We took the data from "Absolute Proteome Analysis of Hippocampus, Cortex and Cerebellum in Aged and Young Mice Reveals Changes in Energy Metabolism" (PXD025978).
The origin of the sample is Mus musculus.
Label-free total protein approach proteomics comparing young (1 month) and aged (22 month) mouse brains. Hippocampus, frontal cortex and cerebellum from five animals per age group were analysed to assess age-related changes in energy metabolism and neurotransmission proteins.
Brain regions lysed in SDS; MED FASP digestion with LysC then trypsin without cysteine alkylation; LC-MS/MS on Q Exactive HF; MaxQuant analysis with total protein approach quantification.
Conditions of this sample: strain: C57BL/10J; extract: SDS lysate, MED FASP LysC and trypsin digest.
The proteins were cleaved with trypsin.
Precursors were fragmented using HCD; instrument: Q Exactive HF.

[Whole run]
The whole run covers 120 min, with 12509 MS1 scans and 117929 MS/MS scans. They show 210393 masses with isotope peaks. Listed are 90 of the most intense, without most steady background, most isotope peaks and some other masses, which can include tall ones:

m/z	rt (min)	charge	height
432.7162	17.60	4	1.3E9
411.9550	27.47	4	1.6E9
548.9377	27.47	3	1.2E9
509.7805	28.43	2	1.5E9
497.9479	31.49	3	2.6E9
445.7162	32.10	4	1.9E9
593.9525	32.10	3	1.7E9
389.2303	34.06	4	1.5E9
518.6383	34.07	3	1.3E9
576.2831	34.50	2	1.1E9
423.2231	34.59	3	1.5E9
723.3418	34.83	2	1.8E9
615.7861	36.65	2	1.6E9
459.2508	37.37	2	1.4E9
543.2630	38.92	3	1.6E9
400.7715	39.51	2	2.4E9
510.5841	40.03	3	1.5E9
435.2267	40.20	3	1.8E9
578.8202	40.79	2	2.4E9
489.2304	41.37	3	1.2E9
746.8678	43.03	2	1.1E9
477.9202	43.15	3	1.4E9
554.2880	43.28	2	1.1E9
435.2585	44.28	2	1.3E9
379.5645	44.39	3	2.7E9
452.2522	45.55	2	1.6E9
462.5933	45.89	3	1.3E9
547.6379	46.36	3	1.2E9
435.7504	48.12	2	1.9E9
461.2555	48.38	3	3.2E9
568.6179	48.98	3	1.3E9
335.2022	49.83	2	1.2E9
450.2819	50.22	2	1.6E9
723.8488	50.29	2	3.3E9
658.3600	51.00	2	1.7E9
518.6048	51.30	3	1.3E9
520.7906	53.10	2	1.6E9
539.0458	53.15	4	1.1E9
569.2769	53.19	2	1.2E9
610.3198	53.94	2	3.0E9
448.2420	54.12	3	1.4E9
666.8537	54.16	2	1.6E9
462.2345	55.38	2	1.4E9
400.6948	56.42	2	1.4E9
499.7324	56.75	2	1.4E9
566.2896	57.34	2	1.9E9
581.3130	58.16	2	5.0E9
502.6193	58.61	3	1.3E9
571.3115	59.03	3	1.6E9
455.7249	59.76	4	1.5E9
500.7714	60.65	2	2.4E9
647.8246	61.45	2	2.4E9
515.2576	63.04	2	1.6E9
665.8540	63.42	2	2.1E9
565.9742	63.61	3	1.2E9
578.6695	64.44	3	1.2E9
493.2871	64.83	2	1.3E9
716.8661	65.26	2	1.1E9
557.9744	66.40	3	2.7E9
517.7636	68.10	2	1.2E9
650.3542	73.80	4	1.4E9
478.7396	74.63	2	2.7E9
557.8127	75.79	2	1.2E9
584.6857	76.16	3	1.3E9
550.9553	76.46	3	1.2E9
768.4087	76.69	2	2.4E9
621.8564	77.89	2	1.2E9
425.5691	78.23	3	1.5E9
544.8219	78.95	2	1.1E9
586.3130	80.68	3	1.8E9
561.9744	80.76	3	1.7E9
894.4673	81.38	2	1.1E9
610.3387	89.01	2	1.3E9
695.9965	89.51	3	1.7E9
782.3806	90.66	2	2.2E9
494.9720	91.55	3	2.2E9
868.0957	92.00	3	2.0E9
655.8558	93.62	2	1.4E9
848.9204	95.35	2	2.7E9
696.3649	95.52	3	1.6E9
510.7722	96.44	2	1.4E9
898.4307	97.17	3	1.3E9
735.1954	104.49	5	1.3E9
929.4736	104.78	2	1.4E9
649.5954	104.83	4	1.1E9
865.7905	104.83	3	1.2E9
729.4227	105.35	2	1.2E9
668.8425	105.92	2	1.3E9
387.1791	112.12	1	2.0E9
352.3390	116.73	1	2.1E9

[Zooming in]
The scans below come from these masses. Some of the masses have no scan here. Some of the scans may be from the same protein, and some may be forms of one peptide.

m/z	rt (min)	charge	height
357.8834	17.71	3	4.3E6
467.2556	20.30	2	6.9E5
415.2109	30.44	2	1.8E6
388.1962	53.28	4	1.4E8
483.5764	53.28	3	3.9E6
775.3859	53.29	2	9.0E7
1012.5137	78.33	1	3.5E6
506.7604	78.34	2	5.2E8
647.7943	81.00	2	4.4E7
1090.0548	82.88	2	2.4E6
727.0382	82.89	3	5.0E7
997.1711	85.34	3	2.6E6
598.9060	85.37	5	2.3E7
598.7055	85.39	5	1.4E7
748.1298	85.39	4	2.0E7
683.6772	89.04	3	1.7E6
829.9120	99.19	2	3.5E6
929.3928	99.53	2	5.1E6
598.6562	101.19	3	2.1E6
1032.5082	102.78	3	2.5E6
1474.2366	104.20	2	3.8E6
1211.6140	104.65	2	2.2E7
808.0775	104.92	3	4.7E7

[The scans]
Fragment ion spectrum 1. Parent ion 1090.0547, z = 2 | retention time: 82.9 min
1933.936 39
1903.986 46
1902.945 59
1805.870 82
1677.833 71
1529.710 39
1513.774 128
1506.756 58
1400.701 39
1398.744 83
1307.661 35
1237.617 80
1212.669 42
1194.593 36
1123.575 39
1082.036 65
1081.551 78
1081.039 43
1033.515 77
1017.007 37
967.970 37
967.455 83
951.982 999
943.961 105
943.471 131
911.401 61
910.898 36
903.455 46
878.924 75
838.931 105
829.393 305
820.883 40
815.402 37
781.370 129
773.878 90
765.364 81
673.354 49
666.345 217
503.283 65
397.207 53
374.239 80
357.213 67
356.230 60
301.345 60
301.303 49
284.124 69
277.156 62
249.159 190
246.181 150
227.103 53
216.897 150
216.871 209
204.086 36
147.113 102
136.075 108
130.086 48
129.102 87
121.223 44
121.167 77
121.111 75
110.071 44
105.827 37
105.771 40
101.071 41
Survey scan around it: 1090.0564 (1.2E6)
Top candidate: LYPEGLAQLARADDYEQVK
Reliability: 99%
From: V-type proton ATPase subunit d 1 (Atp6v0d1, P51863)
Fragment annotation:
1933.936 39 = b(17)+
1903.986 46 = ?
1902.945 59 = y(17)+
1805.870 82 = b(16)+
1677.833 71 = ?
1529.710 39 = ?
1513.774 128 = b(14)+
1506.756 58 = y(13)+
1400.701 39 = ?
1398.744 83 = b(13)+
1307.661 35 = y(11)+
1237.617 80 = ?
1212.669 42 = b(11)+
1194.593 36 = y(10)+
1123.575 39 = ?
1082.036 65 = ?
1081.551 78 = precursor-NH3++
1081.039 43 = precursor-H2O++
1033.515 77 = y(18)++
1017.007 37 = b(18)++
967.970 37 = ?
967.455 83 = y(8)+
951.982 999 = y(17)++
943.961 105 = ?
943.471 131 = y(17)-NH3++
911.401 61 = ?
910.898 36 = ?
903.455 46 = b(16)++
878.924 75 = ?
838.931 105 = b(15)++
829.393 305 = ?
820.883 40 = ?
815.402 37 = ?
781.370 129 = y(6)+
773.878 90 = ?
765.364 81 = ?
673.354 49 = b(6)+
666.345 217 = y(5)+
503.283 65 = y(4)+
397.207 53 = internal PEGL
374.239 80 = y(3)+
357.213 67 = y(3)-NH3+
356.230 60 = y(3)-H2O+
301.345 60 = ?
301.303 49 = ?
284.124 69 = internal PEG
277.156 62 = b(2)+
249.159 190 = a(2)+
246.181 150 = y(2)+
227.103 53 = internal PE
216.897 150 = ?
216.871 209 = ?
204.086 36 = ?
147.113 102 = y(1)+
136.075 108 = imm. Y
130.086 48 = y(1)-NH3+
129.102 87 = y(1)-H2O+
121.223 44 = ?
121.167 77 = ?
121.111 75 = ?
110.071 44 = ?
105.827 37 = ?
105.771 40 = ?
101.071 41 = imm. Q

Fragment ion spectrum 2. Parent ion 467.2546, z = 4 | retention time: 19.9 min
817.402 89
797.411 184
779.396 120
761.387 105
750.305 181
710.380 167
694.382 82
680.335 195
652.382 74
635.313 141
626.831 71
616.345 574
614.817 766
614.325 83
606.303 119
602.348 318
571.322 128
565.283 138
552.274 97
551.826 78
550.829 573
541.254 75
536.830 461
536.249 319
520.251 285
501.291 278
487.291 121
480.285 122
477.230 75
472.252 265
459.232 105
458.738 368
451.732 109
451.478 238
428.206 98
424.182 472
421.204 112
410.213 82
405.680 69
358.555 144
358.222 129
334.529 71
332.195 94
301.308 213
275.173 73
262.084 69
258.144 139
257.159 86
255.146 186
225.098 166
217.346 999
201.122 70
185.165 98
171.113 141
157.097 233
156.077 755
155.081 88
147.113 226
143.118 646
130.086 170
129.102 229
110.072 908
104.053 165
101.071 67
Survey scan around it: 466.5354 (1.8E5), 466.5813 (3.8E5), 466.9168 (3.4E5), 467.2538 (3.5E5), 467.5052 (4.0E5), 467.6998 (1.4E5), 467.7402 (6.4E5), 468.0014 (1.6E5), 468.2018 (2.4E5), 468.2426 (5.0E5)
Top candidate: unknown

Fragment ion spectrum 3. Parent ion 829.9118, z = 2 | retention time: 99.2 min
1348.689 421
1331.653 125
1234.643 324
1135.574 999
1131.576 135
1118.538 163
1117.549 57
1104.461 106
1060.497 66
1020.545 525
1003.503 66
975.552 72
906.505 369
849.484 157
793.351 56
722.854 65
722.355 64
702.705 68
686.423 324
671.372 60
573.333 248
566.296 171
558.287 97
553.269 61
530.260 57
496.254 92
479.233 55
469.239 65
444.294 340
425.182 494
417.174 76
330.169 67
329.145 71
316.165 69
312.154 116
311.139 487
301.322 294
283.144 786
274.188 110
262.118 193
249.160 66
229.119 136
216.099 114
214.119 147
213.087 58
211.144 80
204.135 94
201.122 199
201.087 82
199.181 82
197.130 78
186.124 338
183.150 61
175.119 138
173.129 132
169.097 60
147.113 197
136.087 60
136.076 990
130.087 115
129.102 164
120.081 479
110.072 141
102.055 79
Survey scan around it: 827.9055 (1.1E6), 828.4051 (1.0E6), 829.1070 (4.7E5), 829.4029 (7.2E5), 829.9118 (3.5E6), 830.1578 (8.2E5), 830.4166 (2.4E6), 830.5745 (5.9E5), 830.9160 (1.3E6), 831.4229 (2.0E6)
Top candidate: YFNVDNGYLEGLVR
Reliability: 99%
From: V-type proton ATPase subunit d 1 (Atp6v0d1, P51863)
Fragment annotation:
1348.689 421 = y(12)+
1331.653 125 = y(12)-NH3+
1234.643 324 = y(11)+
1135.574 999 = y(10)+
1131.576 135 = ?
1118.538 163 = y(10)-NH3+
1117.549 57 = ?
1104.461 106 = ?
1060.497 66 = ?
1020.545 525 = y(9)+
1003.503 66 = ?
975.552 72 = ?
906.505 369 = y(8)+
849.484 157 = y(7)+
793.351 56 = ?
722.854 65 = ?
722.355 64 = ?
702.705 68 = ?
686.423 324 = y(6)+
671.372 60 = ?
573.333 248 = y(5)+
566.296 171 = ?
558.287 97 = ?
553.269 61 = ?
530.260 57 = ?
496.254 92 = ?
479.233 55 = ?
469.239 65 = ?
444.294 340 = y(4)+
425.182 494 = b(3)+
417.174 76 = ?
330.169 67 = ?
329.145 71 = internal NVD
316.165 69 = ?
312.154 116 = ?
311.139 487 = b(2)+
301.322 294 = ?
283.144 786 = a(2)+
274.188 110 = y(2)+
262.118 193 = internal FN
249.160 66 = ?
229.119 136 = ?
216.099 114 = ?
214.119 147 = internal NV
213.087 58 = ?
211.144 80 = ?
204.135 94 = ?
201.122 199 = ?
201.087 82 = ?
199.181 82 = ?
197.130 78 = ?
186.124 338 = internal NV-CO
183.150 61 = ?
175.119 138 = y(1)+
173.129 132 = ?
169.097 60 = ?
147.113 197 = ?
136.087 60 = ?
136.076 990 = imm. Y
130.087 115 = ?
129.102 164 = ?
120.081 479 = imm. F
110.072 141 = ?
102.055 79 = imm. E

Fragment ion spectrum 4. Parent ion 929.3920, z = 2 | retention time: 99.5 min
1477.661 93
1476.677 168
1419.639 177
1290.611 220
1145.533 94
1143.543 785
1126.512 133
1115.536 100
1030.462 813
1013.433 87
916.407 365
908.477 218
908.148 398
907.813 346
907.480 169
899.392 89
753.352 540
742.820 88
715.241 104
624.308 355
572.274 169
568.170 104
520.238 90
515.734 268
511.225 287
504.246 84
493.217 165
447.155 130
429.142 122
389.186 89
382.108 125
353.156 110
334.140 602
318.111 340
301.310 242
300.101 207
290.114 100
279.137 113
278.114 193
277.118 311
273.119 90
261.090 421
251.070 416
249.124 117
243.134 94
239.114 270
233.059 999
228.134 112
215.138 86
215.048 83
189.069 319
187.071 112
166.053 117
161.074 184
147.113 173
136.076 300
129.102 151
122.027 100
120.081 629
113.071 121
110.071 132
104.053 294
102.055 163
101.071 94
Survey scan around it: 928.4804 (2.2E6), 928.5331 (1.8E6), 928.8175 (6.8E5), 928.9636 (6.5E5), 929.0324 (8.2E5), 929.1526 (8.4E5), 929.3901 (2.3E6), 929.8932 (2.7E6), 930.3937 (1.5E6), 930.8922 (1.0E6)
Top candidate: THNSALEYNIFEGMEC
Reliability: 99%
From: Dihydropyrimidinase-related protein 2 (Dpysl2, O08553)
Fragment annotation:
1477.661 93 = ?
1476.677 168 = b(13)+
1419.639 177 = b(12)+
1290.611 220 = b(11)+
1145.533 94 = ?
1143.543 785 = b(10)+
1126.512 133 = b(10)-NH3+
1115.536 100 = ?
1030.462 813 = b(9)+
1013.433 87 = b(9)-NH3+
916.407 365 = b(8)+
908.477 218 = ?
908.148 398 = ?
907.813 346 = ?
907.480 169 = ?
899.392 89 = b(8)-NH3+
753.352 540 = b(7)+
742.820 88 = ?
715.241 104 = y(6)+
624.308 355 = b(6)+
572.274 169 = b(10)++
568.170 104 = y(5)+
520.238 90 = internal LEYN
515.734 268 = b(9)++
511.225 287 = b(5)+
504.246 84 = internal NIFE
493.217 165 = b(5)-H2O+
447.155 130 = internal EGME
429.142 122 = ?
389.186 89 = ?
382.108 125 = y(3)+
353.156 110 = b(3)+
334.140 602 = internal FEG
318.111 340 = internal EGM
301.310 242 = ?
300.101 207 = internal EGM-H2O
290.114 100 = ?
279.137 113 = ?
278.114 193 = internal YN
277.118 311 = internal FE
273.119 90 = internal NSA
261.090 421 = internal ME
251.070 416 = y(2)+
249.124 117 = internal FE-CO
243.134 94 = internal LE
239.114 270 = b(2)+
233.059 999 = y(2)-H2O+
228.134 112 = internal NI
215.138 86 = internal LE-CO
215.048 83 = ?
189.069 319 = internal GM
187.071 112 = internal EG
166.053 117 = ?
161.074 184 = internal GM-CO
147.113 173 = ?
136.076 300 = imm. Y
129.102 151 = ?
122.027 100 = y(1)+
120.081 629 = imm. F
113.071 121 = ?
110.071 132 = imm. H
104.053 294 = imm. M
102.055 163 = imm. E
101.071 94 = ?

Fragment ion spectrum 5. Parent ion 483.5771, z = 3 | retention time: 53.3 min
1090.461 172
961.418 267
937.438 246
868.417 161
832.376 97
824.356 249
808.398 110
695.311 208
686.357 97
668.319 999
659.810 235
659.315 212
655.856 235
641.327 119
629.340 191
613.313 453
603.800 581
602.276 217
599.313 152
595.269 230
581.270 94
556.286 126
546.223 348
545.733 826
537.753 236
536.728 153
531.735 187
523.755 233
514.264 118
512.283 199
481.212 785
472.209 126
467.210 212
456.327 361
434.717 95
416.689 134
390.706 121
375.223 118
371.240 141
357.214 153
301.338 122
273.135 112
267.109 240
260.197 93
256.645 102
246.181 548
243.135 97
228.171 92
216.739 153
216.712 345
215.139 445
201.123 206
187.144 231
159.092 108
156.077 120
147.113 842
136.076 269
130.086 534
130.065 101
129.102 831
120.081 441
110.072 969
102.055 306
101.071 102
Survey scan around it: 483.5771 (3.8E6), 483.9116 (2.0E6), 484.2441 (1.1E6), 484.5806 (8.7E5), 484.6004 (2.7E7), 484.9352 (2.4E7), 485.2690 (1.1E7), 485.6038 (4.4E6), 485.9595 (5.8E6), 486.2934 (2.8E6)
Top candidate: LEDRFFEHEVK
Reliability: 99%
From: V-type proton ATPase subunit d 1 (Atp6v0d1, P51863)
Fragment annotation:
1090.461 172 = ?
961.418 267 = ?
937.438 246 = b(7)+
868.417 161 = ?
832.376 97 = ?
824.356 249 = ?
808.398 110 = b(6)+
695.311 208 = ?
686.357 97 = ?
668.319 999 = y(10)++
659.810 235 = y(10)-NH3++
659.315 212 = y(10)-H2O++
655.856 235 = ?
641.327 119 = y(5)+
629.340 191 = ?
613.313 453 = ?
603.800 581 = y(9)++
602.276 217 = b(9)++
599.313 152 = ?
595.269 230 = ?
581.270 94 = ?
556.286 126 = ?
546.223 348 = ?
545.733 826 = ?
537.753 236 = b(8)++
536.728 153 = ?
531.735 187 = ?
523.755 233 = ?
514.264 118 = b(4)+
512.283 199 = y(4)+
481.212 785 = ?
472.209 126 = ?
467.210 212 = ?
456.327 361 = ?
434.717 95 = ?
416.689 134 = ?
390.706 121 = ?
375.223 118 = y(3)+
371.240 141 = ?
357.214 153 = y(3)-H2O+
301.338 122 = ?
273.135 112 = ?
267.109 240 = internal EH
260.197 93 = ?
256.645 102 = y(4)++
246.181 548 = y(2)+
243.135 97 = b(2)+
228.171 92 = y(2)-H2O+
216.739 153 = ?
216.712 345 = ?
215.139 445 = a(2)+
201.123 206 = ?
187.144 231 = ?
159.092 108 = ?
156.077 120 = ?
147.113 842 = y(1)+
136.076 269 = ?
130.086 534 = y(1)-NH3+
130.065 101 = ?
129.102 831 = y(1)-H2O+
120.081 441 = imm. F
110.072 969 = imm. H
102.055 306 = imm. E
101.071 102 = ?

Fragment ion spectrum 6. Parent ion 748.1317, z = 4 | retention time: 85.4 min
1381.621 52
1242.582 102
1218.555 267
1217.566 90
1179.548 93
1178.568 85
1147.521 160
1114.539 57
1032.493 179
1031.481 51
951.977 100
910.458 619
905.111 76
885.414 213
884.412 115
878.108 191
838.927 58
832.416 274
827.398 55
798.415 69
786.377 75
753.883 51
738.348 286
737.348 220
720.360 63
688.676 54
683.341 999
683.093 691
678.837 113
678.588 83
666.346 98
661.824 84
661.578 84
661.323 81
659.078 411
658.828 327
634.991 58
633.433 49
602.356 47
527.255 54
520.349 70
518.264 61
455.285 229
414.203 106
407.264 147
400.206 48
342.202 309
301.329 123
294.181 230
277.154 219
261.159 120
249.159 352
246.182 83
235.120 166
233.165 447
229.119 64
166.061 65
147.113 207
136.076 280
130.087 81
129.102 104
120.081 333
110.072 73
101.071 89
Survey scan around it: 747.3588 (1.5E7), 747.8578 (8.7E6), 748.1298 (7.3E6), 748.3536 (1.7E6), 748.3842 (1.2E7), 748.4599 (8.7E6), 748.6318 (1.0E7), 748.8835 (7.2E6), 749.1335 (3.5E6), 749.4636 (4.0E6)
Against scan 1, the neutral mass is about 810.40 Da heavier. The peaks in common include that scan's y(1)+, y(2)+, y(5)+ and y(17)++.
Top candidate: LFPHCGRLYPEGLAQLARADDYEQVK
Reliability: 90%
From: V-type proton ATPase subunit d 1 (Atp6v0d1, P51863)
Fragment annotation:
1381.621 52 = ?
1242.582 102 = ?
1218.555 267 = ?
1217.566 90 = ?
1179.548 93 = ?
1178.568 85 = ?
1147.521 160 = ?
1114.539 57 = ?
1032.493 179 = ?
1031.481 51 = ?
951.977 100 = y(17)++
910.458 619 = y(24)+++
905.111 76 = ?
885.414 213 = ?
884.412 115 = ?
878.108 191 = y(23)+++
838.927 58 = y(15)++
832.416 274 = y(22)+++
827.398 55 = ?
798.415 69 = ?
786.377 75 = ?
753.883 51 = y(13)++
738.348 286 = ?
737.348 220 = ?
720.360 63 = ?
688.676 54 = ?
683.341 999 = y(24)++++ M+1
683.093 691 = y(24)++++
678.837 113 = ?
678.588 83 = ?
666.346 98 = y(5)+
661.824 84 = ?
661.578 84 = ?
661.323 81 = ?
659.078 411 = y(23)++++ M+1
658.828 327 = y(23)++++
634.991 58 = y(17)+++
633.433 49 = ?
602.356 47 = ?
527.255 54 = ?
520.349 70 = ?
518.264 61 = ?
455.285 229 = ?
414.203 106 = ?
407.264 147 = ?
400.206 48 = ?
342.202 309 = ?
301.329 123 = ?
294.181 230 = ?
277.154 219 = ?
261.159 120 = b(2)+
249.159 352 = ?
246.182 83 = y(2)+
235.120 166 = ?
233.165 447 = a(2)+
229.119 64 = ?
166.061 65 = ?
147.113 207 = y(1)+
136.076 280 = imm. Y
130.087 81 = y(1)-NH3+
129.102 104 = y(1)-H2O+
120.081 333 = imm. F
110.072 73 = imm. H
101.071 89 = imm. Q

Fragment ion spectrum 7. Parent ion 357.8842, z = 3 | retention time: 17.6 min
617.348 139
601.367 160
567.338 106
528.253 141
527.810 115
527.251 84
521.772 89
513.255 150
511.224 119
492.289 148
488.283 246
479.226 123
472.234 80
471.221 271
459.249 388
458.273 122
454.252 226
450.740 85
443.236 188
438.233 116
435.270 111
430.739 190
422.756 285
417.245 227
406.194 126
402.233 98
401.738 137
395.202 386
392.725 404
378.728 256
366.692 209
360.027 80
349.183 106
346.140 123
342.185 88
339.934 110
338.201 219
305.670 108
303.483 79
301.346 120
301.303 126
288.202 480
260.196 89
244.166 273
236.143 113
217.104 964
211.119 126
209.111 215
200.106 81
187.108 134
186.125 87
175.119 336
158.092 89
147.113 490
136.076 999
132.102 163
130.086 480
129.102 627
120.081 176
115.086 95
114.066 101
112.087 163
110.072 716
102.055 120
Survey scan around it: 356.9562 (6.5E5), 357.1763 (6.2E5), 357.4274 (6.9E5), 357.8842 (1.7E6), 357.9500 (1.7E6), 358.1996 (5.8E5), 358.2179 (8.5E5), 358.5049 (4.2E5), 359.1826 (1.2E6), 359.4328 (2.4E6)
Top candidate: ARSRLAELR
Reliability: 99%
From: Dihydropyrimidinase-related protein 2 (Dpysl2, O08553)
Fragment annotation:
617.348 139 = ?
601.367 160 = y(5)+
567.338 106 = b(5)-NH3+
528.253 141 = ?
527.810 115 = ?
527.251 84 = ?
521.772 89 = ?
513.255 150 = ?
511.224 119 = ?
492.289 148 = y(8)-NH3++
488.283 246 = y(4)+
479.226 123 = ?
472.234 80 = ?
471.221 271 = ?
459.249 388 = ?
458.273 122 = ?
454.252 226 = b(4)-NH3+
450.740 85 = ?
443.236 188 = ?
438.233 116 = ?
435.270 111 = ?
430.739 190 = ?
422.756 285 = y(7)++
417.245 227 = y(3)+
406.194 126 = ?
402.233 98 = ?
401.738 137 = ?
395.202 386 = ?
392.725 404 = b(7)++
378.728 256 = ?
366.692 209 = ?
360.027 80 = ?
349.183 106 = ?
346.140 123 = ?
342.185 88 = ?
339.934 110 = ?
338.201 219 = ?
305.670 108 = ?
303.483 79 = ?
301.346 120 = ?
301.303 126 = ?
288.202 480 = y(2)+
260.196 89 = ?
244.166 273 = ?
236.143 113 = b(4)++
217.104 964 = ?
211.119 126 = b(2)-NH3+
209.111 215 = ?
200.106 81 = ?
187.108 134 = ?
186.125 87 = ?
175.119 336 = y(1)+
158.092 89 = b(3)++
147.113 490 = ?
136.076 999 = ?
132.102 163 = ?
130.086 480 = ?
129.102 627 = ?
120.081 176 = ?
115.086 95 = ?
114.066 101 = ?
112.087 163 = imm. R-NH3
110.072 716 = ?
102.055 120 = imm. E

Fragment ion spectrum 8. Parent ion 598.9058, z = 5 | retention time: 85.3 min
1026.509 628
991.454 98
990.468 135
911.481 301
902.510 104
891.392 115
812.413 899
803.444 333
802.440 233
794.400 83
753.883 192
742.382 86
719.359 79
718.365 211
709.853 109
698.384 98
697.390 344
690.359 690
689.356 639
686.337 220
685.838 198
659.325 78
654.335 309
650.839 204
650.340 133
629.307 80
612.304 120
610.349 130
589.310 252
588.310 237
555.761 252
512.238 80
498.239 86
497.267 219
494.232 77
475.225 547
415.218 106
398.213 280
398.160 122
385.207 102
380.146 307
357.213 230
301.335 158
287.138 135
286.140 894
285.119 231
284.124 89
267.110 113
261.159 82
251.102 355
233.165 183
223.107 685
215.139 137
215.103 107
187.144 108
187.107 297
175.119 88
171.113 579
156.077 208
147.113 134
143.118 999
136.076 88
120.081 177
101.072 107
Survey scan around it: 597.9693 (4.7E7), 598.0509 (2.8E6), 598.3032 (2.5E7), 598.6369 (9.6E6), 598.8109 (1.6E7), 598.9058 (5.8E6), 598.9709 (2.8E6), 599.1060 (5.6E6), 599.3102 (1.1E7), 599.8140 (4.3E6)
Top candidate: LFPHCGRLYPEGLAQLARADDYEQVK picked at isotope +1
Reliability: 90%
From: V-type proton ATPase subunit d 1 (Atp6v0d1, P51863)
Fragment annotation:
1026.509 628 = ?
991.454 98 = ?
990.468 135 = ?
911.481 301 = ?
902.510 104 = ?
891.392 115 = ?
812.413 899 = ?
803.444 333 = ?
802.440 233 = ?
794.400 83 = ?
753.883 192 = y(13)++
742.382 86 = b(13)++
719.359 79 = ?
718.365 211 = y(12)++
709.853 109 = y(12)-NH3++
698.384 98 = ?
697.390 344 = ?
690.359 690 = ?
689.356 639 = ?
686.337 220 = b(12)++ M+1
685.838 198 = b(12)++
659.325 78 = ?
654.335 309 = y(11)++
650.839 204 = ?
650.340 133 = ?
629.307 80 = ?
612.304 120 = ?
610.349 130 = ?
589.310 252 = ?
588.310 237 = ?
555.761 252 = ?
512.238 80 = ?
498.239 86 = ?
497.267 219 = ?
494.232 77 = ?
475.225 547 = ?
415.218 106 = ?
398.213 280 = ?
398.160 122 = ?
385.207 102 = ?
380.146 307 = ?
357.213 230 = y(3)-NH3+
301.335 158 = ?
287.138 135 = ?
286.140 894 = ?
285.119 231 = ?
284.124 89 = internal PEG
267.110 113 = ?
261.159 82 = b(2)+
251.102 355 = ?
233.165 183 = a(2)+
223.107 685 = ?
215.139 137 = ?
215.103 107 = ?
187.144 108 = ?
187.107 297 = ?
175.119 88 = ?
171.113 579 = ?
156.077 208 = ?
147.113 134 = y(1)+
143.118 999 = ?
136.076 88 = imm. Y
120.081 177 = imm. F
101.072 107 = imm. Q

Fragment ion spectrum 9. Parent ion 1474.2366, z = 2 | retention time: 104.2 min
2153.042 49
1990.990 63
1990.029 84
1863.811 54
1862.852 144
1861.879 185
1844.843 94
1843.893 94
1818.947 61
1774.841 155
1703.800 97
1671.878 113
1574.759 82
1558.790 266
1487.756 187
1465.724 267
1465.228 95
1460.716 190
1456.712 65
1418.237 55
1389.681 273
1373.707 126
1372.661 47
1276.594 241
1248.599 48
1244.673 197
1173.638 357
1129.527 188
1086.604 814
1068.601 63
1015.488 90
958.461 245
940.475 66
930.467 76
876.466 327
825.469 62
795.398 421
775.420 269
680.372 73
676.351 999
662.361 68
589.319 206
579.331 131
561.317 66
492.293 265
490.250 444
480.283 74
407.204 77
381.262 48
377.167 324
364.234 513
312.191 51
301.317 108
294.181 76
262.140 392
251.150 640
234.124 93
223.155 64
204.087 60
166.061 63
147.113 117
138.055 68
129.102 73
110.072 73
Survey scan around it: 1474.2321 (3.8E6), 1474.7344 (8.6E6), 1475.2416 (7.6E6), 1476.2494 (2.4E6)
Top candidate: LHLQSTDYGNFLANEASPLTVSVIDDK
Reliability: 99%
From: V-type proton ATPase subunit d 1 (Atp6v0d1, P51863)
Fragment annotation:
2153.042 49 = ?
1990.990 63 = ?
1990.029 84 = y(19)+
1863.811 54 = ?
1862.852 144 = ?
1861.879 185 = b(17)+
1844.843 94 = b(17)-NH3+
1843.893 94 = ?
1818.947 61 = y(17)+
1774.841 155 = b(16)+
1703.800 97 = b(15)+
1671.878 113 = y(16)+
1574.759 82 = b(14)+
1558.790 266 = y(15)+
1487.756 187 = y(14)+
1465.724 267 = precursor-NH3++
1465.228 95 = precursor-H2O++
1460.716 190 = b(13)+
1456.712 65 = ?
1418.237 55 = ?
1389.681 273 = b(12)+
1373.707 126 = y(13)+
1372.661 47 = b(12)-NH3+
1276.594 241 = b(11)+
1248.599 48 = a(11)+
1244.673 197 = y(12)+
1173.638 357 = y(11)+
1129.527 188 = b(10)+
1086.604 814 = y(10)+
1068.601 63 = y(10)-H2O+
1015.488 90 = b(9)+
958.461 245 = b(8)+
940.475 66 = ?
930.467 76 = a(8)+
876.466 327 = y(8)+
825.469 62 = ?
795.398 421 = b(7)+
775.420 269 = y(7)+
680.372 73 = b(6)+
676.351 999 = y(6)+
662.361 68 = b(6)-H2O+
589.319 206 = y(5)+
579.331 131 = ?
561.317 66 = b(5)-H2O+
492.293 265 = b(4)+
490.250 444 = y(4)+
480.283 74 = ?
407.204 77 = ?
381.262 48 = ?
377.167 324 = y(3)+
364.234 513 = b(3)+
312.191 51 = internal PLT
301.317 108 = ?
294.181 76 = internal PLT-H2O
262.140 392 = y(2)+
251.150 640 = b(2)+
234.124 93 = ?
223.155 64 = a(2)+
204.087 60 = ?
166.061 63 = ?
147.113 117 = y(1)+
138.055 68 = ?
129.102 73 = y(1)-H2O+
110.072 73 = imm. H

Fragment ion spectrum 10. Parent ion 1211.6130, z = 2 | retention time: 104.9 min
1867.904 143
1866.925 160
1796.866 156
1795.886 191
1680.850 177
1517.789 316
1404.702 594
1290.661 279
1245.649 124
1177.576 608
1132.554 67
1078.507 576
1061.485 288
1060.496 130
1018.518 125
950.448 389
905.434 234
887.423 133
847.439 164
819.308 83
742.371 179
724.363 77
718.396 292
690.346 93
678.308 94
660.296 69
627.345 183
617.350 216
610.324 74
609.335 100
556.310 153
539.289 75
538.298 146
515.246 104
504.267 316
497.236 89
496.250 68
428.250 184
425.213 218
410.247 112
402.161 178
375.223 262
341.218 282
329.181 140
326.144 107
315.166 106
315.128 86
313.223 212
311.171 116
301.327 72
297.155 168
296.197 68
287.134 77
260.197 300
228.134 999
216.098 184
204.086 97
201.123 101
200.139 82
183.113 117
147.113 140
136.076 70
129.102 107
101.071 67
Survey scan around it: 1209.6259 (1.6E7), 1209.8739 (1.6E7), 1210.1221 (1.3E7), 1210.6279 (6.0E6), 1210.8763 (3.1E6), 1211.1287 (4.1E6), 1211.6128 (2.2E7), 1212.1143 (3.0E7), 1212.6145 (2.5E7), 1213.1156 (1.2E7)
Top candidate: AGVLSQADYLNLVQCETLEDLK
Reliability: 99%
From: V-type proton ATPase subunit d 1 (Atp6v0d1, P51863)
Fragment annotation:
1867.904 143 = ?
1866.925 160 = y(16)+
1796.866 156 = ?
1795.886 191 = y(15)+
1680.850 177 = y(14)+
1517.789 316 = y(13)+
1404.702 594 = y(12)+
1290.661 279 = y(11)+
1245.649 124 = b(12)+
1177.576 608 = y(10)+
1132.554 67 = b(11)+
1078.507 576 = y(9)+
1061.485 288 = y(9)-NH3+
1060.496 130 = y(9)-H2O+
1018.518 125 = b(10)+
950.448 389 = y(8)+
905.434 234 = b(9)+
887.423 133 = b(9)-H2O+
847.439 164 = y(7)+
819.308 83 = ?
742.371 179 = b(8)+
724.363 77 = b(8)-H2O+
718.396 292 = y(6)+
690.346 93 = ?
678.308 94 = ?
660.296 69 = ?
627.345 183 = b(7)+
617.350 216 = y(5)+
610.324 74 = b(7)-NH3+
609.335 100 = b(7)-H2O+
556.310 153 = b(6)+
539.289 75 = ?
538.298 146 = b(6)-H2O+
515.246 104 = ?
504.267 316 = y(4)+
497.236 89 = ?
496.250 68 = ?
428.250 184 = b(5)+
425.213 218 = ?
410.247 112 = ?
402.161 178 = internal SQAD
375.223 262 = y(3)+
341.218 282 = b(4)+
329.181 140 = internal LSQ
326.144 107 = ?
315.166 106 = ?
315.128 86 = internal QAD
313.223 212 = a(4)+
311.171 116 = internal LSQ-H2O
301.327 72 = ?
297.155 168 = ?
296.197 68 = ?
287.134 77 = internal SQA
260.197 300 = y(2)+
228.134 999 = b(3)+
216.098 184 = internal SQ
204.086 97 = ?
201.123 101 = internal LS
200.139 82 = a(3)+
183.113 117 = internal LS-H2O
147.113 140 = y(1)+
136.076 70 = imm. Y
129.102 107 = y(1)-H2O+
101.071 67 = a(2)+

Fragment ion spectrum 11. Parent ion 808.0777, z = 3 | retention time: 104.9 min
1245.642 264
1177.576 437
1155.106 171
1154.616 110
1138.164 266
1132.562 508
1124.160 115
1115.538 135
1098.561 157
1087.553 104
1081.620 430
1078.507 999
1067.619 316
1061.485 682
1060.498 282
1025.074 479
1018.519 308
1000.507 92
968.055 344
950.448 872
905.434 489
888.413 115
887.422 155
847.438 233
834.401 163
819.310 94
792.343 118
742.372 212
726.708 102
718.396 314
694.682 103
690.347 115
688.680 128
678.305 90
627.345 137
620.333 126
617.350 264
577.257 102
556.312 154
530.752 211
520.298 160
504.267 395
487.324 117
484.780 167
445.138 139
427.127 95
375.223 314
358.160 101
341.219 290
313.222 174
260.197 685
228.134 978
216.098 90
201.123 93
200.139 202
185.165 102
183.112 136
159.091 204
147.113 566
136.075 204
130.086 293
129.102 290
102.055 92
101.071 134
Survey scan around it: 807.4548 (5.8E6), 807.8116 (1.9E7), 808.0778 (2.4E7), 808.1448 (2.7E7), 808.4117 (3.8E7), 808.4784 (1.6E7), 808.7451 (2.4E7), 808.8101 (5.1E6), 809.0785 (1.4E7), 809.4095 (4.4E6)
Same neutral mass as scan 10, at another charge and at about the same time. Shared peaks include scan 10's y(3)+, y(4)+, y(5)+, y(6)+, y(7)+, y(8)+, y(9)+ and y(10)+.
Top candidate: AGVLSQADYLNLVQCETLEDLK
Reliability: 99%
From: V-type proton ATPase subunit d 1 (Atp6v0d1, P51863)
Fragment annotation:
1245.642 264 = b(12)+
1177.576 437 = y(10)+
1155.106 171 = ?
1154.616 110 = ?
1138.164 266 = ?
1132.562 508 = b(11)+
1124.160 115 = ?
1115.538 135 = b(11)-NH3+
1098.561 157 = ?
1087.553 104 = ?
1081.620 430 = ?
1078.507 999 = y(9)+
1067.619 316 = ?
1061.485 682 = y(9)-NH3+
1060.498 282 = y(9)-H2O+
1025.074 479 = ?
1018.519 308 = b(10)+
1000.507 92 = b(10)-H2O+
968.055 344 = ?
950.448 872 = y(8)+
905.434 489 = b(9)+
888.413 115 = b(9)-NH3+
887.422 155 = b(9)-H2O+
847.438 233 = y(7)+
834.401 163 = ?
819.310 94 = ?
792.343 118 = ?
742.372 212 = b(8)+
726.708 102 = ?
718.396 314 = y(6)+
694.682 103 = ?
690.347 115 = ?
688.680 128 = ?
678.305 90 = ?
627.345 137 = b(7)+
620.333 126 = ?
617.350 264 = y(5)+
577.257 102 = ?
556.312 154 = b(6)+
530.752 211 = y(9)-H2O++
520.298 160 = ?
504.267 395 = y(4)+
487.324 117 = ?
484.780 167 = ?
445.138 139 = ?
427.127 95 = ?
375.223 314 = y(3)+
358.160 101 = internal LED
341.219 290 = b(4)+
313.222 174 = a(4)+
260.197 685 = y(2)+
228.134 978 = b(3)+
216.098 90 = internal SQ
201.123 93 = internal LS
200.139 202 = a(3)+
185.165 102 = ?
183.112 136 = internal LS-H2O
159.091 204 = ?
147.113 566 = y(1)+
136.075 204 = imm. Y
130.086 293 = y(1)-NH3+
129.102 290 = y(1)-H2O+
102.055 92 = imm. E
101.071 134 = a(2)+

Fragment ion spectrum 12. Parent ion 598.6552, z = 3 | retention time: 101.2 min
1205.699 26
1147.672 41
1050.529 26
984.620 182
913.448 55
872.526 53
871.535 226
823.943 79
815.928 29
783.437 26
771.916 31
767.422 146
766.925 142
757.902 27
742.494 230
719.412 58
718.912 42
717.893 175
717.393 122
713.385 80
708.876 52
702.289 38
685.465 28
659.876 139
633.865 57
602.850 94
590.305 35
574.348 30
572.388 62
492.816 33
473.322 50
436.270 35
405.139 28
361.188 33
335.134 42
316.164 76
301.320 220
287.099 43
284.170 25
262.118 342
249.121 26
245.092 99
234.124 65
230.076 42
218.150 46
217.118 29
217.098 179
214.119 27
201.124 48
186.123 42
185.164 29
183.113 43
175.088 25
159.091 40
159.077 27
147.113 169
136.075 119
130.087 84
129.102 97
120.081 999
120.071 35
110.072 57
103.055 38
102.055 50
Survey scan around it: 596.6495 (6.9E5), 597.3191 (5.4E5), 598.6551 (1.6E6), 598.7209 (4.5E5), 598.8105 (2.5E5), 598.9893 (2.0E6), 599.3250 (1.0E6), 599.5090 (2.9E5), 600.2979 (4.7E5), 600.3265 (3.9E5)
Top candidate: FNVDNGYLEGLVRGLK
Reliability: 99%
From: V-type proton ATPase subunit d 1 (Atp6v0d1, P51863)
Fragment annotation:
1205.699 26 = ?
1147.672 41 = y(10)+
1050.529 26 = ?
984.620 182 = y(9)+
913.448 55 = ?
872.526 53 = ?
871.535 226 = y(8)+
823.943 79 = y(15)++
815.928 29 = b(15)-NH3++
783.437 26 = ?
771.916 31 = ?
767.422 146 = y(14)++ M+1
766.925 142 = y(14)++
757.902 27 = ?
742.494 230 = y(7)+
719.412 58 = ?
718.912 42 = ?
717.893 175 = y(13)++ M+1
717.393 122 = y(13)++
713.385 80 = ?
708.876 52 = y(13)-NH3++
702.289 38 = ?
685.465 28 = y(6)+
659.876 139 = y(12)++
633.865 57 = ?
602.850 94 = y(11)++
590.305 35 = ?
574.348 30 = y(10)++
572.388 62 = y(5)+
492.816 33 = y(9)++
473.322 50 = y(4)+
436.270 35 = y(8)++
405.139 28 = ?
361.188 33 = b(3)+
335.134 42 = internal NGY
316.164 76 = ?
301.320 220 = ?
287.099 43 = internal DNG
284.170 25 = ?
262.118 342 = b(2)+
249.121 26 = ?
245.092 99 = b(2)-NH3+
234.124 65 = a(2)+
230.076 42 = internal DN
218.150 46 = ?
217.118 29 = ?
217.098 179 = ?
214.119 27 = internal NV
201.124 48 = ?
186.123 42 = internal NV-CO
185.164 29 = ?
183.113 43 = ?
175.088 25 = ?
159.091 40 = ?
159.077 27 = ?
147.113 169 = y(1)+
136.075 119 = imm. Y
130.087 84 = y(1)-NH3+
129.102 97 = y(1)-H2O+
120.081 999 = imm. F
120.071 35 = ?
110.072 57 = ?
103.055 38 = ?
102.055 50 = imm. E

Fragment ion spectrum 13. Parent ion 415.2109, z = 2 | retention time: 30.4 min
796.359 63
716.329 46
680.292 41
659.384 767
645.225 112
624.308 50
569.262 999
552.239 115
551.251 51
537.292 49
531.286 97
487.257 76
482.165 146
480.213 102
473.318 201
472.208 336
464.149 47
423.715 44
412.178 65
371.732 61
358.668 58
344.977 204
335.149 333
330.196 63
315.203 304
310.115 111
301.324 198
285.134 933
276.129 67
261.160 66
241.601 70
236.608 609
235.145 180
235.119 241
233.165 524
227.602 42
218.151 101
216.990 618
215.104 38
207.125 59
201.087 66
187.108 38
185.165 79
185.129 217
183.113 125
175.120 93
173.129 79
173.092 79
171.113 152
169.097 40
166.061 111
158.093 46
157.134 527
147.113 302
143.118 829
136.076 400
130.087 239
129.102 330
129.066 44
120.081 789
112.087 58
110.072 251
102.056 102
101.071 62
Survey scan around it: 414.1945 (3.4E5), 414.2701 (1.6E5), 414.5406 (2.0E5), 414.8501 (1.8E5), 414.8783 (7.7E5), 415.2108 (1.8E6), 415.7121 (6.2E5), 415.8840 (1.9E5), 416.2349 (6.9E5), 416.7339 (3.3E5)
Top candidate: LFPHCGR
Reliability: 95%
From: V-type proton ATPase subunit d 1 (Atp6v0d1, P51863)
Fragment annotation:
796.359 63 = ?
716.329 46 = y(6)+
680.292 41 = ?
659.384 767 = ?
645.225 112 = ?
624.308 50 = ?
569.262 999 = y(5)+
552.239 115 = y(5)-NH3+
551.251 51 = ?
537.292 49 = ?
531.286 97 = ?
487.257 76 = ?
482.165 146 = ?
480.213 102 = ?
473.318 201 = ?
472.208 336 = y(4)+
464.149 47 = ?
423.715 44 = ?
412.178 65 = ?
371.732 61 = ?
358.668 58 = y(6)++
344.977 204 = ?
335.149 333 = y(3)+
330.196 63 = ?
315.203 304 = ?
310.115 111 = ?
301.324 198 = ?
285.134 933 = y(5)++
276.129 67 = ?
261.160 66 = b(2)+
241.601 70 = ?
236.608 609 = y(4)++
235.145 180 = ?
235.119 241 = ?
233.165 524 = a(2)+
227.602 42 = ?
218.151 101 = ?
216.990 618 = ?
215.104 38 = ?
207.125 59 = ?
201.087 66 = ?
187.108 38 = ?
185.165 79 = ?
185.129 217 = ?
183.113 125 = ?
175.120 93 = y(1)+
173.129 79 = ?
173.092 79 = ?
171.113 152 = ?
169.097 40 = ?
166.061 111 = ?
158.093 46 = y(1)-NH3+
157.134 527 = ?
147.113 302 = ?
143.118 829 = ?
136.076 400 = ?
130.087 239 = ?
129.102 330 = ?
129.066 44 = ?
120.081 789 = imm. F
112.087 58 = imm. R-NH3
110.072 251 = imm. H
102.056 102 = ?
101.071 62 = ?

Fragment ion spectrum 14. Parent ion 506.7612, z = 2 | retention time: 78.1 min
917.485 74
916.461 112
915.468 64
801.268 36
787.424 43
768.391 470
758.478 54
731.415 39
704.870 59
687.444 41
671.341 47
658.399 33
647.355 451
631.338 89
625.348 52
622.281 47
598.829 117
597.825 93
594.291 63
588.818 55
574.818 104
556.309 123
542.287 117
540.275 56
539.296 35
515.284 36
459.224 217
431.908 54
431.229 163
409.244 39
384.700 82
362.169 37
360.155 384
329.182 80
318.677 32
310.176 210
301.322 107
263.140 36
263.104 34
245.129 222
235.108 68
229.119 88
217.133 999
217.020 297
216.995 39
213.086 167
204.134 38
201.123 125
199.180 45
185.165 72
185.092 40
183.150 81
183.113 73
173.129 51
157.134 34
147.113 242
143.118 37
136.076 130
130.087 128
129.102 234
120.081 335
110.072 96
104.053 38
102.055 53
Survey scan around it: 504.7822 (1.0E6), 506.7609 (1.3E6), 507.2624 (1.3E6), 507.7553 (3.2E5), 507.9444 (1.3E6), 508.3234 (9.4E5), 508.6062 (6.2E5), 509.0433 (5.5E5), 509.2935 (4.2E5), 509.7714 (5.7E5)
Top candidate: PFPDFVYK
Reliability: 99%
From: Dihydropyrimidinase-related protein 2 (Dpysl2, O08553)
Fragment annotation:
917.485 74 = ?
916.461 112 = ?
915.468 64 = y(7)+
801.268 36 = ?
787.424 43 = ?
768.391 470 = y(6)+
758.478 54 = ?
731.415 39 = ?
704.870 59 = ?
687.444 41 = ?
671.341 47 = y(5)+
658.399 33 = ?
647.355 451 = ?
631.338 89 = ?
625.348 52 = ?
622.281 47 = ?
598.829 117 = ?
597.825 93 = ?
594.291 63 = ?
588.818 55 = ?
574.818 104 = ?
556.309 123 = y(4)+
542.287 117 = ?
540.275 56 = ?
539.296 35 = ?
515.284 36 = ?
459.224 217 = internal PDFV
431.908 54 = ?
431.229 163 = ?
409.244 39 = y(3)+
384.700 82 = y(6)++
362.169 37 = internal DFV
360.155 384 = internal FPD
329.182 80 = ?
318.677 32 = ?
310.176 210 = y(2)+
301.322 107 = ?
263.140 36 = internal VY
263.104 34 = internal DF
245.129 222 = b(2)+
235.108 68 = internal DF-CO
229.119 88 = ?
217.133 999 = a(2)+
217.020 297 = ?
216.995 39 = ?
213.086 167 = internal PD
204.134 38 = ?
201.123 125 = ?
199.180 45 = ?
185.165 72 = ?
185.092 40 = internal PD-CO
183.150 81 = ?
183.113 73 = ?
173.129 51 = ?
157.134 34 = ?
147.113 242 = y(1)+
143.118 37 = ?
136.076 130 = imm. Y
130.087 128 = y(1)-NH3+
129.102 234 = y(1)-H2O+
120.081 335 = imm. F
110.072 96 = ?
104.053 38 = ?
102.055 53 = ?

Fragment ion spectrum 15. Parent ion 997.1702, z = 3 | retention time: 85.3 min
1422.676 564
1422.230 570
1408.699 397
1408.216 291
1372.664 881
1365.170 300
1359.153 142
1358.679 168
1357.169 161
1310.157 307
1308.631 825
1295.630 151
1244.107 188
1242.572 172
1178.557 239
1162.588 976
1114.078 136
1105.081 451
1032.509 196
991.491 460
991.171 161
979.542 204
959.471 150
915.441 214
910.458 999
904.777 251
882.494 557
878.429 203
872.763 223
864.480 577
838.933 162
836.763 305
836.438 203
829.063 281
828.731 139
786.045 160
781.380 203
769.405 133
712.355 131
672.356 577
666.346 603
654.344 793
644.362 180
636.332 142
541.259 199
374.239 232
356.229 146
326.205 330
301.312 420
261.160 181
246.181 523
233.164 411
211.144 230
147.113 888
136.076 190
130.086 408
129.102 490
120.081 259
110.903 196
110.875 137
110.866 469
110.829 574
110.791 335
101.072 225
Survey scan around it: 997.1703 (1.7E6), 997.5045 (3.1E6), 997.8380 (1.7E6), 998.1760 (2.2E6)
The same neutral mass as scan 6, at another charge and at about the same time. The peaks in common include that scan's b(2)+, y(1)+, y(2)+, y(5)+, y(15)++ and y(24)+++.
Top candidate: LFPHCGRLYPEGLAQLARADDYEQVK
Reliability: 90%
From: V-type proton ATPase subunit d 1 (Atp6v0d1, P51863)
Fragment annotation:
1422.676 564 = ?
1422.230 570 = ?
1408.699 397 = ?
1408.216 291 = ?
1372.664 881 = b(24)++
1365.170 300 = y(24)++
1359.153 142 = ?
1358.679 168 = ?
1357.169 161 = ?
1310.157 307 = ?
1308.631 825 = b(23)++
1295.630 151 = b(11)-H2O+
1244.107 188 = b(22)++
1242.572 172 = ?
1178.557 239 = ?
1162.588 976 = b(21)++
1114.078 136 = ?
1105.081 451 = b(20)++
1032.509 196 = ?
991.491 460 = precursor-NH3+++
991.171 161 = precursor-H2O+++
979.542 204 = ?
959.471 150 = y(25)+++
915.441 214 = ?
910.458 999 = y(24)+++
904.777 251 = ?
882.494 557 = ?
878.429 203 = ?
872.763 223 = ?
864.480 577 = ?
838.933 162 = y(15)++
836.763 305 = ?
836.438 203 = ?
829.063 281 = ?
828.731 139 = ?
786.045 160 = ?
781.380 203 = y(6)+
769.405 133 = ?
712.355 131 = ?
672.356 577 = ?
666.346 603 = y(5)+
654.344 793 = y(11)++
644.362 180 = ?
636.332 142 = ?
541.259 199 = ?
374.239 232 = y(3)+
356.229 146 = y(3)-H2O+
326.205 330 = ?
301.312 420 = ?
261.160 181 = b(2)+
246.181 523 = y(2)+
233.164 411 = a(2)+
211.144 230 = ?
147.113 888 = y(1)+
136.076 190 = imm. Y
130.086 408 = y(1)-NH3+
129.102 490 = y(1)-H2O+
120.081 259 = imm. F
110.903 196 = ?
110.875 137 = ?
110.866 469 = ?
110.829 574 = ?
110.791 335 = ?
101.072 225 = imm. Q

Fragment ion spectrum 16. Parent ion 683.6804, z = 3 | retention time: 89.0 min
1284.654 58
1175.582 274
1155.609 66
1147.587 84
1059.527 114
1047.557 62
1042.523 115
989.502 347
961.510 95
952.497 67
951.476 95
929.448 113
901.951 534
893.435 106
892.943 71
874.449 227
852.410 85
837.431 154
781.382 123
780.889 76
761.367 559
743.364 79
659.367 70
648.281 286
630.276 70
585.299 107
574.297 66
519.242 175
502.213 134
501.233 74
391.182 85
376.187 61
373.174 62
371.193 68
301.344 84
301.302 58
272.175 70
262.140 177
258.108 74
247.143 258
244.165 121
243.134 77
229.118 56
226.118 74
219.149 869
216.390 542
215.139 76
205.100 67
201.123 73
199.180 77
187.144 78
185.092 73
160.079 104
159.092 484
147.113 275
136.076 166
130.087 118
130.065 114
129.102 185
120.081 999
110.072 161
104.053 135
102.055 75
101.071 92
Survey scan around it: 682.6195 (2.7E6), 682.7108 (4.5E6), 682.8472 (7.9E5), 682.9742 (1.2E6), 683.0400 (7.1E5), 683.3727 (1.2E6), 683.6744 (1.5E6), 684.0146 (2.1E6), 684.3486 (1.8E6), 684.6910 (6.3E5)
Top candidate: FVELARDSAWILEQEDK
Reliability: 99%
From: Poly(A) RNA polymerase, mitochondrial (Mtpap, Q9D0D3)
Fragment annotation:
1284.654 58 = ?
1175.582 274 = b(10)+
1155.609 66 = ?
1147.587 84 = a(10)+
1059.527 114 = ?
1047.557 62 = ?
1042.523 115 = y(8)-H2O+
989.502 347 = b(9)+
961.510 95 = a(9)+
952.497 67 = ?
951.476 95 = y(16)++
929.448 113 = ?
901.951 534 = y(15)++
893.435 106 = y(15)-NH3++
892.943 71 = y(15)-H2O++
874.449 227 = y(7)+
852.410 85 = ?
837.431 154 = y(14)++
781.382 123 = ?
780.889 76 = y(13)++
761.367 559 = y(6)+
743.364 79 = y(6)-H2O+
659.367 70 = ?
648.281 286 = y(5)+
630.276 70 = y(5)-H2O+
585.299 107 = ?
574.297 66 = ?
519.242 175 = y(4)+
502.213 134 = y(4)-NH3+
501.233 74 = y(4)-H2O+
391.182 85 = y(3)+
376.187 61 = b(3)+
373.174 62 = y(3)-H2O+
371.193 68 = internal LEQ
301.344 84 = ?
301.302 58 = ?
272.175 70 = ?
262.140 177 = y(2)+
258.108 74 = internal EQ
247.143 258 = b(2)+
244.165 121 = ?
243.134 77 = internal EL
229.118 56 = internal VE
226.118 74 = ?
219.149 869 = a(2)+
216.390 542 = ?
215.139 76 = internal EL-CO
205.100 67 = ?
201.123 73 = internal VE-CO
199.180 77 = ?
187.144 78 = ?
185.092 73 = ?
160.079 104 = ?
159.092 484 = imm. W
147.113 275 = y(1)+
136.076 166 = ?
130.087 118 = y(1)-NH3+
130.065 114 = ?
129.102 185 = y(1)-H2O+
120.081 999 = imm. F
110.072 161 = ?
104.053 135 = ?
102.055 75 = imm. E
101.071 92 = imm. Q

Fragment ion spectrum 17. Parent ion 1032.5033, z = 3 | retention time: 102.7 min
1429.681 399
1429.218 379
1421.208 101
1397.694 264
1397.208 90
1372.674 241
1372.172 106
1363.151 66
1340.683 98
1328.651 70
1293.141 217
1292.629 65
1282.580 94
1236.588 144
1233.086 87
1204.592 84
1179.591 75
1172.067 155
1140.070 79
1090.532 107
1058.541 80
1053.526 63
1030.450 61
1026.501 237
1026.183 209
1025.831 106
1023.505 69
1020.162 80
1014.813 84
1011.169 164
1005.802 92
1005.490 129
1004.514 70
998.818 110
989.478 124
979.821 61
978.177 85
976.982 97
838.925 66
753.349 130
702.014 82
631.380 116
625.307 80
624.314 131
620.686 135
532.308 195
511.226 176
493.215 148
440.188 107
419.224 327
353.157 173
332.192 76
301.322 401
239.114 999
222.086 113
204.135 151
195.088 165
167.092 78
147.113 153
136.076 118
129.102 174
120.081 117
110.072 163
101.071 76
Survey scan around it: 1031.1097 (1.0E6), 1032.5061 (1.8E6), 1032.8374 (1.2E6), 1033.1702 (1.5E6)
Relative to scan 4, the neutral mass is about 1237.72 Da heavier. The peaks in common include scan 4's b(2)+, b(3)+, b(5)+, b(6)+, b(7)+ and b(9)+.
Top candidate: THNSALEYNIFEGM(+15.99)ECRGSPLVVISQGK
Reliability: 99%
From: Dihydropyrimidinase-related protein 2 (Dpysl2, O08553)
Fragment annotation:
1429.681 399 = ?
1429.218 379 = y(26)++
1421.208 101 = ?
1397.694 264 = ?
1397.208 90 = ?
1372.674 241 = y(25)++ M+1
1372.172 106 = y(25)++
1363.151 66 = y(25)-H2O++
1340.683 98 = ?
1328.651 70 = y(24)++
1293.141 217 = y(23)++
1292.629 65 = ?
1282.580 94 = b(23)++
1236.588 144 = y(22)++
1233.086 87 = b(22)++
1204.592 84 = y(22)-CH4SO++
1179.591 75 = ?
1172.067 155 = y(21)++
1140.070 79 = y(21)-CH4SO++
1090.532 107 = y(20)++
1058.541 80 = y(20)-CH4SO++
1053.526 63 = ?
1030.450 61 = b(9)+
1026.501 237 = precursor-H2O+++
1026.183 209 = ?
1025.831 106 = ?
1023.505 69 = ?
1020.162 80 = ?
1014.813 84 = ?
1011.169 164 = precursor-CH4SO+++
1005.802 92 = ?
1005.490 129 = ?
1004.514 70 = ?
998.818 110 = y(27)+++
989.478 124 = ?
979.821 61 = ?
978.177 85 = ?
976.982 97 = y(18)++
838.925 66 = y(16)++
753.349 130 = b(7)+
702.014 82 = ?
631.380 116 = y(6)+
625.307 80 = ?
624.314 131 = b(6)+
620.686 135 = ?
532.308 195 = y(5)+
511.226 176 = b(5)+
493.215 148 = b(5)-H2O+
440.188 107 = b(4)+
419.224 327 = y(4)+
353.157 173 = b(3)+
332.192 76 = y(3)+
301.322 401 = ?
239.114 999 = b(2)+
222.086 113 = ?
204.135 151 = y(2)+
195.088 165 = ?
167.092 78 = ?
147.113 153 = y(1)+
136.076 118 = imm. Y
129.102 174 = y(1)-H2O+
120.081 117 = imm. F
110.072 163 = imm. H
101.071 76 = imm. Q

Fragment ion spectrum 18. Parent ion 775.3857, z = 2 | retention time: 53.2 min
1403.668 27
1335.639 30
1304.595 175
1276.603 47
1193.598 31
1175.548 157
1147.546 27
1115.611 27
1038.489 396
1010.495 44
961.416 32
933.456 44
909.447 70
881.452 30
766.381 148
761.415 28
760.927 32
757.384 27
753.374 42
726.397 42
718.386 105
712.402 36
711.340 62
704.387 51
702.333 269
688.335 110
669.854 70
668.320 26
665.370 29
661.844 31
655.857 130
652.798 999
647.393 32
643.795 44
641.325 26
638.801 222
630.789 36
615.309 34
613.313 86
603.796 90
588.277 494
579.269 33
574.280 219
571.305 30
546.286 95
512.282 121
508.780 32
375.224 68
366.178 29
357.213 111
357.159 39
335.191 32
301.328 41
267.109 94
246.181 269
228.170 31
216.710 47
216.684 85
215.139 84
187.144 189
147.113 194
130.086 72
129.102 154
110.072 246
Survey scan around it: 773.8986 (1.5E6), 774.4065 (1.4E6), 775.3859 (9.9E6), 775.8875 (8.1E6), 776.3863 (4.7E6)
Against scan 5, the neutral mass is about 101.05 Da heavier. The two peak together, so the shorter may have broken off the longer in the ion source. The peaks in common include that scan's y(1)+, y(2)+, y(3)+, y(4)+, y(5)+, y(9)++ and y(10)++. Shifted by that mass, divided by the ion's charge: that scan's b(4)+ to 615.309 (b(5)+ here), b(6)+ to 909.447 (b(7)+ here), b(7)+ to 1038.489 (b(8)+ here), b(8)++ to 588.277 (b(9)++ here), b(9)++ to 652.798 (b(10)++ here).
Top candidate: TLEDRFFEHEVK
Reliability: 99%
From: V-type proton ATPase subunit d 1 (Atp6v0d1, P51863)
Fragment annotation:
1403.668 27 = b(11)+
1335.639 30 = y(10)+
1304.595 175 = b(10)+
1276.603 47 = a(10)+
1193.598 31 = ?
1175.548 157 = b(9)+
1147.546 27 = a(9)+
1115.611 27 = ?
1038.489 396 = b(8)+
1010.495 44 = a(8)+
961.416 32 = ?
933.456 44 = ?
909.447 70 = b(7)+
881.452 30 = a(7)+
766.381 148 = precursor-H2O++
761.415 28 = ?
760.927 32 = ?
757.384 27 = ?
753.374 42 = ?
726.397 42 = ?
718.386 105 = ?
712.402 36 = ?
711.340 62 = ?
704.387 51 = ?
702.333 269 = b(11)++
688.335 110 = ?
669.854 70 = ?
668.320 26 = y(10)++
665.370 29 = ?
661.844 31 = ?
655.857 130 = ?
652.798 999 = b(10)++
647.393 32 = ?
643.795 44 = b(10)-H2O++
641.325 26 = y(5)+
638.801 222 = ?
630.789 36 = ?
615.309 34 = b(5)+
613.313 86 = ?
603.796 90 = y(9)++
588.277 494 = b(9)++
579.269 33 = b(9)-H2O++
574.280 219 = ?
571.305 30 = ?
546.286 95 = y(8)++
512.282 121 = y(4)+
508.780 32 = ?
375.224 68 = y(3)+
366.178 29 = internal HEV
357.213 111 = y(3)-H2O+
357.159 39 = ?
335.191 32 = ?
301.328 41 = ?
267.109 94 = internal EH
246.181 269 = y(2)+
228.170 31 = y(2)-H2O+
216.710 47 = ?
216.684 85 = ?
215.139 84 = b(2)+
187.144 189 = a(2)+
147.113 194 = y(1)+
130.086 72 = y(1)-NH3+
129.102 154 = y(1)-H2O+
110.072 246 = imm. H

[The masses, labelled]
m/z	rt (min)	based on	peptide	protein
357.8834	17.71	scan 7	ARSRLAELR	Dpysl2
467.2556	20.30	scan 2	unknown	-
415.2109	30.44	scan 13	LFPHCGR	Atp6v0d1
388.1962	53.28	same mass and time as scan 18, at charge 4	TLEDRFFEHEVK	Atp6v0d1
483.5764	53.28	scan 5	LEDRFFEHEVK	Atp6v0d1
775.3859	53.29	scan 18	TLEDRFFEHEVK	Atp6v0d1
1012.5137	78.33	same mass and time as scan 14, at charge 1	PFPDFVYK	Dpysl2
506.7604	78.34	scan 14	PFPDFVYK	Dpysl2
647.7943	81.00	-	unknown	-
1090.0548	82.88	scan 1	LYPEGLAQLARADDYEQVK	Atp6v0d1
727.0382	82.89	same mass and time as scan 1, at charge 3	LYPEGLAQLARADDYEQVK	Atp6v0d1
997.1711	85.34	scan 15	LFPHCGRLYPEGLAQLARADDYEQVK	Atp6v0d1
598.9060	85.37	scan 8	LFPHCGRLYPEGLAQLARADDYEQVK picked at isotope +1	Atp6v0d1
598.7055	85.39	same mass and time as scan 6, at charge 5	LFPHCGRLYPEGLAQLARADDYEQVK	Atp6v0d1
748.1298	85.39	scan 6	LFPHCGRLYPEGLAQLARADDYEQVK	Atp6v0d1
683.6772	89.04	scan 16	FVELARDSAWILEQEDK	Mtpap
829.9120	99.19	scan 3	YFNVDNGYLEGLVR	Atp6v0d1
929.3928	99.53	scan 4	THNSALEYNIFEGMEC	Dpysl2
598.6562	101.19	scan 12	FNVDNGYLEGLVRGLK	Atp6v0d1
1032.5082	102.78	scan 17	THNSALEYNIFEGM(+15.99)ECRGSPLVVISQGK	Dpysl2
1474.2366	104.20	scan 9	LHLQSTDYGNFLANEASPLTVSVIDDK	Atp6v0d1
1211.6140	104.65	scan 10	AGVLSQADYLNLVQCETLEDLK	Atp6v0d1
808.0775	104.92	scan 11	AGVLSQADYLNLVQCETLEDLK	Atp6v0d1

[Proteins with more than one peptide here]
- Scans 1, 3, 5, 6, 8, 9, 10, 11, 12, 13, 15 and 18: 9 peptides of V-type proton ATPase subunit d 1 (Atp6v0d1, P51863). These scans cover residues 8-73, 240-265 and 289-300 of its 351 residues.
- Scans 4, 7, 14 and 17: 4 peptides of Dihydropyrimidinase-related protein 2 (Dpysl2, O08553). These scans cover residues 424-451, 473-480 and 484-492 of its 572 residues.